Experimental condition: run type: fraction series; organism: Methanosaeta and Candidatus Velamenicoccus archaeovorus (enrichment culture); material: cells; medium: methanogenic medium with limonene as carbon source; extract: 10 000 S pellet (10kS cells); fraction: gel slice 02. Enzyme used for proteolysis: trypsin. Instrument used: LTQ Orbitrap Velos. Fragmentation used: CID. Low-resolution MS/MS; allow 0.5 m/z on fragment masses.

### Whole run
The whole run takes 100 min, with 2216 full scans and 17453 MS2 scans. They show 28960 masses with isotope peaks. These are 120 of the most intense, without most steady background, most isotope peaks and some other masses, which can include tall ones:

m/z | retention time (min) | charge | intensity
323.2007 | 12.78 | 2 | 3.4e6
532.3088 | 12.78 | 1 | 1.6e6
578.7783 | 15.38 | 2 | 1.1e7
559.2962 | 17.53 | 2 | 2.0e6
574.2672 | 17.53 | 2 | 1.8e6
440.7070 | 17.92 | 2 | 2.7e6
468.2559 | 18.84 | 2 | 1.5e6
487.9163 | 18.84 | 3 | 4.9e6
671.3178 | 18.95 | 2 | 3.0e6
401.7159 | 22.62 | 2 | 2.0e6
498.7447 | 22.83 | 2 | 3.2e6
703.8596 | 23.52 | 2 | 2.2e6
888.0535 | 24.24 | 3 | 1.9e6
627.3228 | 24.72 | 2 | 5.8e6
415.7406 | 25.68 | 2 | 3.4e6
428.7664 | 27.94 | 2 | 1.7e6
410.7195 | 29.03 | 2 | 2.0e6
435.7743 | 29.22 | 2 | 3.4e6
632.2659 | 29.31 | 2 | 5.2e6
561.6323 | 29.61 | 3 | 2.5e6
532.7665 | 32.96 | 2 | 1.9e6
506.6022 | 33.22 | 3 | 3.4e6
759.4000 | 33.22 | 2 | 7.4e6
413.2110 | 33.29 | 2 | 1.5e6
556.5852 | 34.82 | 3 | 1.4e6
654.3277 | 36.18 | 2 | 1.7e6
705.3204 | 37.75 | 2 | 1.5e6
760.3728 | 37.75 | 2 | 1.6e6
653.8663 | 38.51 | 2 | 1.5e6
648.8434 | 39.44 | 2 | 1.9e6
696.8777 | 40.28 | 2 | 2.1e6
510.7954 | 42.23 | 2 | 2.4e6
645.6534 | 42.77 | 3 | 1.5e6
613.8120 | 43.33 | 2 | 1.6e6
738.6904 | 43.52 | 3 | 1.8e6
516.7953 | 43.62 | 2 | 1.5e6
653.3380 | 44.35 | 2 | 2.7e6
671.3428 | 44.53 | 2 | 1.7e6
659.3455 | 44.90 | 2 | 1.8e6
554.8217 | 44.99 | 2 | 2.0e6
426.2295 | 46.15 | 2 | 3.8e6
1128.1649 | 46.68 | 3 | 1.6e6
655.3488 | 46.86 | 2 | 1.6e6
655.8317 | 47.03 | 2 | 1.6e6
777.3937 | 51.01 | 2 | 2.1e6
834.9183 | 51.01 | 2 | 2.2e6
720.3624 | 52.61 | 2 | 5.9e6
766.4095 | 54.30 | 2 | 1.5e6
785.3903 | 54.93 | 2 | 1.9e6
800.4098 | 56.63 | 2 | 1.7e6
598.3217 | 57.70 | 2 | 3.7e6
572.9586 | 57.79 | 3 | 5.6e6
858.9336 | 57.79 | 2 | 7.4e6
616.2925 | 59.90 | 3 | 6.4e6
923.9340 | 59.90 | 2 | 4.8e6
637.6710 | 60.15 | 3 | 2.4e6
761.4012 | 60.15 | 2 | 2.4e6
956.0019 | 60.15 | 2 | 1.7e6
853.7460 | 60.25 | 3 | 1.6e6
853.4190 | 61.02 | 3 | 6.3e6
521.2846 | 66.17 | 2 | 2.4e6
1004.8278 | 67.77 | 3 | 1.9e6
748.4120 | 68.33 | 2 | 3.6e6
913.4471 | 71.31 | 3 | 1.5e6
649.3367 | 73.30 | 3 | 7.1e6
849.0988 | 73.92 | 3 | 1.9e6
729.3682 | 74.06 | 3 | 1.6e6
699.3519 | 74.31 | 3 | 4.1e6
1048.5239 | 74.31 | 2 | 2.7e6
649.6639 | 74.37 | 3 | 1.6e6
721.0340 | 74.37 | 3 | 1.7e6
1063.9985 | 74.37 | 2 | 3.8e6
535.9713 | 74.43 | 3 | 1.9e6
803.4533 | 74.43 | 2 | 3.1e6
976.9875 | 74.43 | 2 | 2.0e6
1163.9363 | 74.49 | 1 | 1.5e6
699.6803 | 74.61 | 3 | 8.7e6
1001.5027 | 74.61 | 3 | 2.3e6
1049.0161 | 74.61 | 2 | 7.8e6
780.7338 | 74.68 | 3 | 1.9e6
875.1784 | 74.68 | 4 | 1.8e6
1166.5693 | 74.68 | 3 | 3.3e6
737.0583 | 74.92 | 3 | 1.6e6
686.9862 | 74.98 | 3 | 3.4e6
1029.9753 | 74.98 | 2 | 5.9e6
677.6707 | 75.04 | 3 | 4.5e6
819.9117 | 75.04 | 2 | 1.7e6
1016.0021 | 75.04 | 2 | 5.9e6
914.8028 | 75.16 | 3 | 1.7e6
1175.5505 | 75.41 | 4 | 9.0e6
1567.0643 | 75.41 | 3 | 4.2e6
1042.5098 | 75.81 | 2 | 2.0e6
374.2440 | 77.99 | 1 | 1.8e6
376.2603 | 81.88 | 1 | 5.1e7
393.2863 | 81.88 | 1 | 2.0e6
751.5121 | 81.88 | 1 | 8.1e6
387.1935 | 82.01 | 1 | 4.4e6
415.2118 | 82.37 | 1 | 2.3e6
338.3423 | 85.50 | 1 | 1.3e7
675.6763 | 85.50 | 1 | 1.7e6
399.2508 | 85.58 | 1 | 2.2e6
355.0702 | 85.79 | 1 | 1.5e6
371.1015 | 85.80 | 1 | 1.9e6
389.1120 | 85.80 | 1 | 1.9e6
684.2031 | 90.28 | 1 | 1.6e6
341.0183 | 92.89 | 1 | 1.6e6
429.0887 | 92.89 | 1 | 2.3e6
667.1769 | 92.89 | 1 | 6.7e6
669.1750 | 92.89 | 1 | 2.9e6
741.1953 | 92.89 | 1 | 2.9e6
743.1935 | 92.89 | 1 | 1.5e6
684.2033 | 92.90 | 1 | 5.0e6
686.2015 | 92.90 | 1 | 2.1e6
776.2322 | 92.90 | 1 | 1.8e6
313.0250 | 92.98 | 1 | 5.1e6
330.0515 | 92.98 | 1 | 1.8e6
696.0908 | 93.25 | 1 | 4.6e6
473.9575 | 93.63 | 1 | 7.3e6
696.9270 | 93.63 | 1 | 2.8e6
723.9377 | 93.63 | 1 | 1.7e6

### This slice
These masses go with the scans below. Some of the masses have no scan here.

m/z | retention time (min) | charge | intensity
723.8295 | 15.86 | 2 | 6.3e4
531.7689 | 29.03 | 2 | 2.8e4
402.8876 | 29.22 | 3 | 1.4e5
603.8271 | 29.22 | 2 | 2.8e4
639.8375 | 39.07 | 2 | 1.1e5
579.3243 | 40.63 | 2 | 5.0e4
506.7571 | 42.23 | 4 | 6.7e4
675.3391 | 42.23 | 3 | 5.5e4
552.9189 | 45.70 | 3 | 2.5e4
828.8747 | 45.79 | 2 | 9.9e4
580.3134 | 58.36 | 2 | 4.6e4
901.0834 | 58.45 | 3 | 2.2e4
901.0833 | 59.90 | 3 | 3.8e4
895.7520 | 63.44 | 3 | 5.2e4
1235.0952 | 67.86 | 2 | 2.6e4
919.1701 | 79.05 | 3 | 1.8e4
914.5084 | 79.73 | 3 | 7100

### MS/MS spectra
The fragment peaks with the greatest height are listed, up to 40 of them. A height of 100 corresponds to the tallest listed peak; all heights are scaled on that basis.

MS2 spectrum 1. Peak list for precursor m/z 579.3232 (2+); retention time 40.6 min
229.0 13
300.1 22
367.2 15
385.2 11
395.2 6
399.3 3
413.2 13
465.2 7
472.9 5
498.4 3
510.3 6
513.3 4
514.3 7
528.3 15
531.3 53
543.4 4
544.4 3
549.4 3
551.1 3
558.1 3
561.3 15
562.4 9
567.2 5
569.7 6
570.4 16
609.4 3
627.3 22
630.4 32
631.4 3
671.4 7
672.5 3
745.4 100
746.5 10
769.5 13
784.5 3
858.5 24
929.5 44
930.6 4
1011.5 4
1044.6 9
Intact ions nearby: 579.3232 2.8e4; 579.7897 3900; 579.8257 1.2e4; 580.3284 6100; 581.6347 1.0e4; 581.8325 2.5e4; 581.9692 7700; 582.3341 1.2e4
Ranked matches:
#1 IDALDVPSTVK | 99%
Ion assignments:
ion	m/z
b2	229.0
b3	300.1
a4	385.2
b4-H2O	395.2
b4	413.2
y9++	465.2
b5-H2O	510.3
y5-H2O	513.3
y5-NH3	514.3
b5	528.3
y5	531.3
p-H2O++	570.4
b6-H2O	609.4
b6	627.3
y6	630.4
y6 13C	631.4
y7	745.4
y7 13C	746.5
y8	858.5
y9	929.5
y9 13C	930.6
b10	1011.5
y10	1044.6

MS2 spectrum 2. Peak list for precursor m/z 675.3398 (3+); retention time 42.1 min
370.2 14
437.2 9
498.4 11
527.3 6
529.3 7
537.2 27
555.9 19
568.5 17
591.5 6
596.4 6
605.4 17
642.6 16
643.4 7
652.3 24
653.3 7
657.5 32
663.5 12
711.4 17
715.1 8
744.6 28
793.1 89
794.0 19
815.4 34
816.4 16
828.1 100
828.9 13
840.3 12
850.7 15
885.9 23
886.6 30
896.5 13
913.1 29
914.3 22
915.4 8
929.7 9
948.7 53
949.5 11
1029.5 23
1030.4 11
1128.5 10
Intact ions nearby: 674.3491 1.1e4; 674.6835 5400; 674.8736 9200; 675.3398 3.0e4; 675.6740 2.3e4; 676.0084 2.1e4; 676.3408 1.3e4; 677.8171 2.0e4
Ranked matches:
#1 KAGLPEDGKVDVYDGFTGR | 99%
Ion assignments:
ion	m/z
b4	370.2
b10++	498.4
y5	537.2
b11++ or y10-H2O++	555.9
b6	596.4
b12++	605.4
y6	652.3
y6 13C	653.3
y12++	657.5
b7	711.4
y13++	715.1
b14++	744.6
y7	815.4
y7 13C	816.4
y15++	828.1
b9	896.5
y17++	913.1
y18++	948.7
y9	1029.5
y9 13C	1030.4
y10	1128.5

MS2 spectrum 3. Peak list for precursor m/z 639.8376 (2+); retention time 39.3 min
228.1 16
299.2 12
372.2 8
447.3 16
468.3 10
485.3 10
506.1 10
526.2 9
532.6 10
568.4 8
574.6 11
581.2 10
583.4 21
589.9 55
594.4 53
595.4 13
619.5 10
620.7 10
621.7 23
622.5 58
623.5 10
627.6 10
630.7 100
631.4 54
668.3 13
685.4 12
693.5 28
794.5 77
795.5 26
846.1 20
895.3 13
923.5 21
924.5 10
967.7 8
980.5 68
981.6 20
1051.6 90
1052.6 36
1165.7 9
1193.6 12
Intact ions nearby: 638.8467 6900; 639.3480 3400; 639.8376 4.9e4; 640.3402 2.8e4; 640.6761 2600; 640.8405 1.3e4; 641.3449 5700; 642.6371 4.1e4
Ranked matches:
#1 INAGETVFNSVK | 99%
Ion assignments:
ion	m/z
b2	228.1
b3	299.2
y4	447.3
b5-NH3	468.3
b5	485.3
b6-H2O	568.4
y11++	583.4
y5	594.4
y5 13C	595.4
p-H2O++	630.7
b7-NH3	668.3
b7	685.4
y6	693.5
y7	794.5
y7 13C	795.5
y8	923.5
y8 13C	924.5
y9	980.5
y9 13C	981.6
y10	1051.6
y10 13C	1052.6
y11	1165.7

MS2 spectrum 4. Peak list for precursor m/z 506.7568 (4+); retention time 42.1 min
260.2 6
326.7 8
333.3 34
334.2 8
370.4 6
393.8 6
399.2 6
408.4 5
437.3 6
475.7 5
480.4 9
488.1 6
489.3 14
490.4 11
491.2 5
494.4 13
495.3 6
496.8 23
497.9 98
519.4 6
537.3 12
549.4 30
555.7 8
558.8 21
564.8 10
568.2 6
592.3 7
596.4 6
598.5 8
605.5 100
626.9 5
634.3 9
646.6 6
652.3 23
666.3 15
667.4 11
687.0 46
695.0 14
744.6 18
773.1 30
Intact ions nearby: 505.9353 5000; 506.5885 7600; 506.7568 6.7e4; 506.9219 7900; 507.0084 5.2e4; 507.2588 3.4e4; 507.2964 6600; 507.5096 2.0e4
Same neutral mass as scan 2, at another charge and at about the same time. The peaks in common include that scan's b4, b6, b12++, b14++, y5 and y6.
Ranked matches:
#1 KAGLPEDGKVDVYDGFTGR | 99%
Ion assignments:
ion	m/z
y3	333.3
b4	370.4
y7++	408.4
y4	480.4
b10-H2O++	489.3
b14+++	496.8
y5-H2O	519.4
y5	537.3
b11++ or y10-H2O++	555.7
y10++ or b16+++	564.8
b6	596.4
b17+++	598.5
b12++	605.5
y6-H2O	634.3
y6	652.3
b13++	687.0
b14++	744.6
b15++	773.1

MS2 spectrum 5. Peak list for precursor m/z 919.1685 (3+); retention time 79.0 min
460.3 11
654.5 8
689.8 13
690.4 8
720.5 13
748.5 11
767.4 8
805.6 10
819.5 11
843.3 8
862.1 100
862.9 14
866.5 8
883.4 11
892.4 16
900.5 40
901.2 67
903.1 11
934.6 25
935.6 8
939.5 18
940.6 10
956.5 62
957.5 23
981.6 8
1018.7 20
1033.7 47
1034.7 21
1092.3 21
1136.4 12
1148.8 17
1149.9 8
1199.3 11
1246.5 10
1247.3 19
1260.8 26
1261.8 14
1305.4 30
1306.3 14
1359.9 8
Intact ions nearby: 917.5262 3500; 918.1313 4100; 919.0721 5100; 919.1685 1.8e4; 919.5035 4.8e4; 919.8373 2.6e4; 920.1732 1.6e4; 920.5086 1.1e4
Ranked matches:
#1 LQNEPM(ox)NIPETLVNLVDVFITLVK | 90%
Ion assignments:
ion	m/z
y4	460.3
y6	720.5
b13++	748.5
b14++	805.6
y7	819.5
b15++	862.1
y16++	900.5
y8	934.6
y8 13C	935.6
b8-NH3	939.5
b8-NH3 13C	940.6
b8	956.5
b8 13C	957.5
b18++	1018.7
y9	1033.7
y9 13C	1034.7
b19++	1092.3
y20++	1136.4
b20++	1148.8
b21++	1199.3
y11	1260.8
y11 13C	1261.8
b23++	1305.4
y12	1359.9

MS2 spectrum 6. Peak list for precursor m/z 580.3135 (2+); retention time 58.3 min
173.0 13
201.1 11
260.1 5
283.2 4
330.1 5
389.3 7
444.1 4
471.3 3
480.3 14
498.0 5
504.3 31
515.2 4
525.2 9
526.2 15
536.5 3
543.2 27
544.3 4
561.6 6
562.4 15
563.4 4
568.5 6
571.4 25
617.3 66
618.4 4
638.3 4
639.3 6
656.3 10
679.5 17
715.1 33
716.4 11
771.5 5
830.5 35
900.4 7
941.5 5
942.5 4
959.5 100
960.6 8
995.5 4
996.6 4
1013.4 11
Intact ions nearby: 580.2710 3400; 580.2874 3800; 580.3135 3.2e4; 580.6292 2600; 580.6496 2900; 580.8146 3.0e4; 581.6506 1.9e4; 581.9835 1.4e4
Ranked matches:
#1 SIENVIDELK | 99%
Ion assignments:
ion	m/z
a2	173.0
b2	201.1
y2	260.1
b3	330.1
y3	389.3
b4	444.1
y8-H2O++	471.3
y8++	480.3
y4	504.3
a5	515.2
b5-H2O	525.2
b5-NH3	526.2
b5	543.2
b5 13C	544.3
p-H2O++	571.4
y5	617.3
y5 13C	618.4
b6-H2O	638.3
b6-NH3	639.3
b6	656.3
y6	716.4
b7	771.5
y7	830.5
b8	900.4
y8-H2O	941.5
y8	959.5
y8 13C	960.6
b9-H2O	995.5
b9	1013.4

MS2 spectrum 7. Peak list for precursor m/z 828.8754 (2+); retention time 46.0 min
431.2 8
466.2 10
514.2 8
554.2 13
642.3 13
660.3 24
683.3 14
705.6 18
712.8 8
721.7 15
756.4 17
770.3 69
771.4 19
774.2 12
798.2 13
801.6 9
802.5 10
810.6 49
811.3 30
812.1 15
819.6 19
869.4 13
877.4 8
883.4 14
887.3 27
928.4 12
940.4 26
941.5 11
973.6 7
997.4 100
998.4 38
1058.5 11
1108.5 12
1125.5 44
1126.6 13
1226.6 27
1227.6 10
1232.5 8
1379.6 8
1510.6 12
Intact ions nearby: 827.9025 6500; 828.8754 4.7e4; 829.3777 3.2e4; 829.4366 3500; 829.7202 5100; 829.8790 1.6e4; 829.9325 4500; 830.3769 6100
Ranked matches:
#1 VDDTTQGGISEEFMK | 99%
Ion assignments:
ion	m/z
b4	431.2
b5-H2O	514.2
y4	554.2
b6-H2O	642.3
b6	660.3
y5	683.3
y13-H2O++	712.8
y6	770.3
y6 13C	771.4
b8	774.2
b9-H2O	869.4
y7	883.4
b9	887.3
y8	940.4
y8 13C	941.5
y9	997.4
y9 13C	998.4
y10-NH3	1108.5
y10	1125.5
y10 13C	1126.6
y11	1226.6
y11 13C	1227.6
b12	1232.5
b13	1379.6
b14	1510.6

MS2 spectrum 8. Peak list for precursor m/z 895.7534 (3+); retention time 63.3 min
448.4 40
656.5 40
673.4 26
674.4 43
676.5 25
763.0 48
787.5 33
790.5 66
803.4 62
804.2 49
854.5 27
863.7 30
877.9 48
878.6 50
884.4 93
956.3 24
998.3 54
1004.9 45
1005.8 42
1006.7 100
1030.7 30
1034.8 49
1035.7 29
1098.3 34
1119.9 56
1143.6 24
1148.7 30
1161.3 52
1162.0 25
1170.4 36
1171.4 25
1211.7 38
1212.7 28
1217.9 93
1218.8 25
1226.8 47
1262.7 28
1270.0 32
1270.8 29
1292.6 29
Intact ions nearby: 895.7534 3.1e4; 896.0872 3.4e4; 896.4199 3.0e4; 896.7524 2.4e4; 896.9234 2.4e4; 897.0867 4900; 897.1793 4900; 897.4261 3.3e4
Ranked matches:
#1 MTIQTVTADSIMMNNEDNDITLSK | 99%
Ion assignments:
ion	m/z
y4	448.4
b6	674.4
y6	676.5
y13++	763.0
y7	790.5
y17++	956.3
y18++	1006.7
b20++	1119.9
b11-H2O	1143.6
y10	1148.7
y21++ or b21++	1170.4
b22++	1226.8
y11	1262.7
b23++	1270.0
b12	1292.6

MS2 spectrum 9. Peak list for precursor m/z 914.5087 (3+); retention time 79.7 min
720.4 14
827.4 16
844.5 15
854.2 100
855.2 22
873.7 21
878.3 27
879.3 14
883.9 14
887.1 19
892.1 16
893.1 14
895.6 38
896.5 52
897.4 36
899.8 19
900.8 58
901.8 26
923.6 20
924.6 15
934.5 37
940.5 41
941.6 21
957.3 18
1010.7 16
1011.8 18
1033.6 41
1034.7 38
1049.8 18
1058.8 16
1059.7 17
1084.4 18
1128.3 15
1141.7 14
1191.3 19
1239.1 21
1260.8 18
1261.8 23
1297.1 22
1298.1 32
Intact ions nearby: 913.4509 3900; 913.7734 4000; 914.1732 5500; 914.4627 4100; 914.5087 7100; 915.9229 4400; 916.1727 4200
Ranked matches:
#1 LQNEPMNIPETLVNLVDVFITLVK picked at isotope +2 | 90%
Ion assignments:
ion	m/z
y6	720.4
b7	827.4
b15++	854.2
y16++	900.8
y8	934.5
b8	940.5
b8 13C	941.6
y17++	957.3
b18++	1010.7
y9	1033.6
b19++	1084.4
y20++	1128.3
b21++	1191.3
y11	1260.8
b23++	1297.1

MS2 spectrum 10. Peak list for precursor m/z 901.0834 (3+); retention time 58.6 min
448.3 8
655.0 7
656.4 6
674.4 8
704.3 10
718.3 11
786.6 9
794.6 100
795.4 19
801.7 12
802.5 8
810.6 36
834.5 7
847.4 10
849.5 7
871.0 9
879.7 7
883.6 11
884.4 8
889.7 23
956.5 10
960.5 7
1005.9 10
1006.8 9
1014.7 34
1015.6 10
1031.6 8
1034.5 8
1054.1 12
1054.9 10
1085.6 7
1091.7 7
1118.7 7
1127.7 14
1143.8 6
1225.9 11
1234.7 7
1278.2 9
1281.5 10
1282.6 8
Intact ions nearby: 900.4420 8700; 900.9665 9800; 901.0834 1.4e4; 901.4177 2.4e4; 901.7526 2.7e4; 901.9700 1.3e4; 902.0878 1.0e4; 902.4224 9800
Ranked matches:
#1 MTIQTVTADSIM(ox)MNNEDNDITLSK | 35%
#2 MTIQTVTADSIMM(ox)NNEDNDITLSK | 25%
Positional isomers that this scan does not fully resolve.
Ion assignments (first sequence):
ion	m/z
y4	448.3
b12++	655.0
b6-H2O	656.4
b6	674.4
b15++	834.5
y15++	871.0
b17++	956.5
y18++	1014.7
b10-NH3	1031.6
y9	1034.5
b20-H2O++	1118.7
b20++	1127.7
b22++	1234.7
b23++	1278.2

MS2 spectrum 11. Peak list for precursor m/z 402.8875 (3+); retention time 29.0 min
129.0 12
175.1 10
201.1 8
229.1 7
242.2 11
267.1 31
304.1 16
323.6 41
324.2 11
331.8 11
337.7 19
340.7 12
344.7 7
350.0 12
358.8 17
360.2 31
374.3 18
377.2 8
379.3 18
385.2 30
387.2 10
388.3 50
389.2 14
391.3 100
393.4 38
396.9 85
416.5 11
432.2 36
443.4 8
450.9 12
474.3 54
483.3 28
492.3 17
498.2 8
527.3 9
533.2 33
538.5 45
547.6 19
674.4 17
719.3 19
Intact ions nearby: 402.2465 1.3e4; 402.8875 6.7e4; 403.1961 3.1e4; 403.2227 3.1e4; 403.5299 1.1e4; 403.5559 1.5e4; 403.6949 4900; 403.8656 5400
Ranked matches:
#1 LKDLGFTQER | 99%
Ion assignments:
ion	m/z
y1	175.1
b2	242.2
y4++	267.1
y2	304.1
y5-H2O++	331.8
b6++	337.7
y5++	340.7
b7-H2O++	379.3
b7++	388.3
p-H2O+++	396.9
y3	432.2
b8-H2O++	443.4
y8++	483.3
b5	527.3
y4	533.2
y9++	547.6
b6	674.4

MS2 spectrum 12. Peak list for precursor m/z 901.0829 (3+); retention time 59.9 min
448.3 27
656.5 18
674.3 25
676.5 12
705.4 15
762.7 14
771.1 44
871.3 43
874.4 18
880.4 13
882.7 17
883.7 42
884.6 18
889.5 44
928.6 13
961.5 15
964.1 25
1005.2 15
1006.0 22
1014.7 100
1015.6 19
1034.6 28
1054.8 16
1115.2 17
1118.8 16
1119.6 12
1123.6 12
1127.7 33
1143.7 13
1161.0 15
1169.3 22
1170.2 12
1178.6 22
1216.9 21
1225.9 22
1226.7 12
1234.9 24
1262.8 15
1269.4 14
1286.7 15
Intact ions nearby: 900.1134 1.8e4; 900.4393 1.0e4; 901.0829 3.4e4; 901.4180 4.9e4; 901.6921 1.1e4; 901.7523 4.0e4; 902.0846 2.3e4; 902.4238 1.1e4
Against scan 8, the neutral mass is about 15.99 Da heavier. Shared peaks include scan 8's b6, y4, y6 and y11. Moved by the same mass, divided by the ion's charge: scan 8's b20++ to 1127.7, y13++ to 771.1, y17++ to 964.1, y18++ to 1014.7.
Ranked matches:
#1 MTIQTVTADSIMM(ox)NNEDNDITLSK | 85%
#2 MTIQTVTADSIM(ox)MNNEDNDITLSK | 10%
Positional isomers that this scan does not fully resolve.
Ion assignments (first sequence):
ion	m/z
y4	448.3
b6	674.3
y6	676.5
y12++	705.4
y13++	771.1
y15++	871.3
y16++	928.6
b9	961.5
y17++	964.1
y18++	1014.7
y9	1034.6
b20-H2O++	1118.8
b20++	1127.7
y21++	1178.6
b22++ or y22++	1234.9
y11	1262.8

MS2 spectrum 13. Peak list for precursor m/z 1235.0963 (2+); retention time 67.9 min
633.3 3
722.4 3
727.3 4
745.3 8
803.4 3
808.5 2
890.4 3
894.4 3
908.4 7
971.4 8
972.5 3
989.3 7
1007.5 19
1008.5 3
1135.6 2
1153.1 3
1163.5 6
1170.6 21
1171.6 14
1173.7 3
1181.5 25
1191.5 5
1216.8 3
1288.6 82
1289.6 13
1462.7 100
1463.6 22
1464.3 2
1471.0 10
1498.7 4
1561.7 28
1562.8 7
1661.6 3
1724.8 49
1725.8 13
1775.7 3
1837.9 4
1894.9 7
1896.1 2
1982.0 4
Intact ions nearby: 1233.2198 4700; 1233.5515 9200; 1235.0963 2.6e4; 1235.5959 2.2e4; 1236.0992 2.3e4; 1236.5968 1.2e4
Ranked matches:
#1 MVADASGIYVC(pam)PGYYNSSIFLK | 99%
Ion assignments:
ion	m/z
b8-H2O	727.3
b8	745.3
y7	808.5
b9-H2O	890.4
b9	908.4
y8	971.4
y8 13C	972.5
b10-H2O	989.3
b10	1007.5
b10 13C	1008.5
b11-H2O	1163.5
y10-H2O	1173.7
b11	1181.5
y10	1191.5
y11	1288.6
y11 13C	1289.6
y12	1462.7
y12 13C	1463.6
b14	1498.7
y13	1561.7
y13 13C	1562.8
b15	1661.6
y14	1724.8
y14 13C	1725.8
b16	1775.7
y15	1837.9
y16	1894.9
y16 13C	1896.1
y17	1982.0

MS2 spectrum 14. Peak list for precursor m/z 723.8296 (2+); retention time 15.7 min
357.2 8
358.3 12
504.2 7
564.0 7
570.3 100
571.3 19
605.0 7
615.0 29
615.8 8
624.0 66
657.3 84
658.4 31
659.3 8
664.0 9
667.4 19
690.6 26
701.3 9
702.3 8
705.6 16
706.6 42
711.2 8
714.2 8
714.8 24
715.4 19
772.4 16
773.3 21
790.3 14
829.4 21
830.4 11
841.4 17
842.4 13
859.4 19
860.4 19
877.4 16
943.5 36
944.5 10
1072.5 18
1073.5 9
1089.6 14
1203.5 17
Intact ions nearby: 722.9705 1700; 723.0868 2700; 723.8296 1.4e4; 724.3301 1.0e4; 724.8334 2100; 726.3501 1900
Ranked matches:
#1 ISC(pam)ENTASPDNPK | 99%
Ion assignments:
ion	m/z
b3-H2O	357.2
y3	358.3
b4	504.2
y5	570.3
y5 13C	571.3
y11++	624.0
y6	657.3
y6 13C	658.4
y12++	667.4
b6-H2O	701.3
p-H2O++	714.8
b7-H2O	772.4
b7-NH3	773.3
b7	790.3
y8	829.4
y8 13C	830.4
b8-H2O	859.4
b8-NH3	860.4
b8	877.4
y9	943.5
y9 13C	944.5
y10	1072.5
y10 13C	1073.5
b10	1089.6
b11	1203.5

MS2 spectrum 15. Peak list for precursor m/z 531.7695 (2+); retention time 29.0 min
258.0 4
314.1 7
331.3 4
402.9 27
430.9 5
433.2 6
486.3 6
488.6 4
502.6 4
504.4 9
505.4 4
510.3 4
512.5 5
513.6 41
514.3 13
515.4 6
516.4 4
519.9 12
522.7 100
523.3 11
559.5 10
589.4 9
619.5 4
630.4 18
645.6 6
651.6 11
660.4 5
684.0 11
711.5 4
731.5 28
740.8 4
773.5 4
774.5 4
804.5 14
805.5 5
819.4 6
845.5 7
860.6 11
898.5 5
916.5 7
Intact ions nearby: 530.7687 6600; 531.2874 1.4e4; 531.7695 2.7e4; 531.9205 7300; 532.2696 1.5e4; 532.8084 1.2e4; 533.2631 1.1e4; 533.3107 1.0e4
Ranked matches:
#1 DSETADIAIK | 99%
Ion assignments:
ion	m/z
b3-H2O	314.1
y3	331.3
y8++	430.9
b4	433.2
b5-H2O	486.3
b5	504.4
p-H2O++	522.7
y5	559.5
b6	619.5
y6	630.4
y7	731.5
y8	860.6
b9-H2O	898.5
b9	916.5

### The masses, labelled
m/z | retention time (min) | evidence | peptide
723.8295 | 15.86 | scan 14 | ISC(pam)ENTASPDNPK
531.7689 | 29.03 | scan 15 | DSETADIAIK
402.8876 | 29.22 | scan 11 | LKDLGFTQER
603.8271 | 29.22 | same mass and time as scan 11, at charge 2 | LKDLGFTQER
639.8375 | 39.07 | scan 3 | INAGETVFNSVK
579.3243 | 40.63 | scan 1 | IDALDVPSTVK
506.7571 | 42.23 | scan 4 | KAGLPEDGKVDVYDGFTGR
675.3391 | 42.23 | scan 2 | KAGLPEDGKVDVYDGFTGR
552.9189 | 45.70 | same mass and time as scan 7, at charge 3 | VDDTTQGGISEEFMK
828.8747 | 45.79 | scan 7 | VDDTTQGGISEEFMK
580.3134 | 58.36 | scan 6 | SIENVIDELK
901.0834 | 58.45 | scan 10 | MTIQTVTADSIM(ox)MNNEDNDITLSK (only a guess)
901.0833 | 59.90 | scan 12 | MTIQTVTADSIMM(ox)NNEDNDITLSK (site uncertain)
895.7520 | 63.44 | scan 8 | MTIQTVTADSIMMNNEDNDITLSK
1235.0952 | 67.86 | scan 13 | MVADASGIYVC(pam)PGYYNSSIFLK
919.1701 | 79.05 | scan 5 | LQNEPM(ox)NIPETLVNLVDVFITLVK
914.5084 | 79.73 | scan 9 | LQNEPMNIPETLVNLVDVFITLVK picked at isotope +2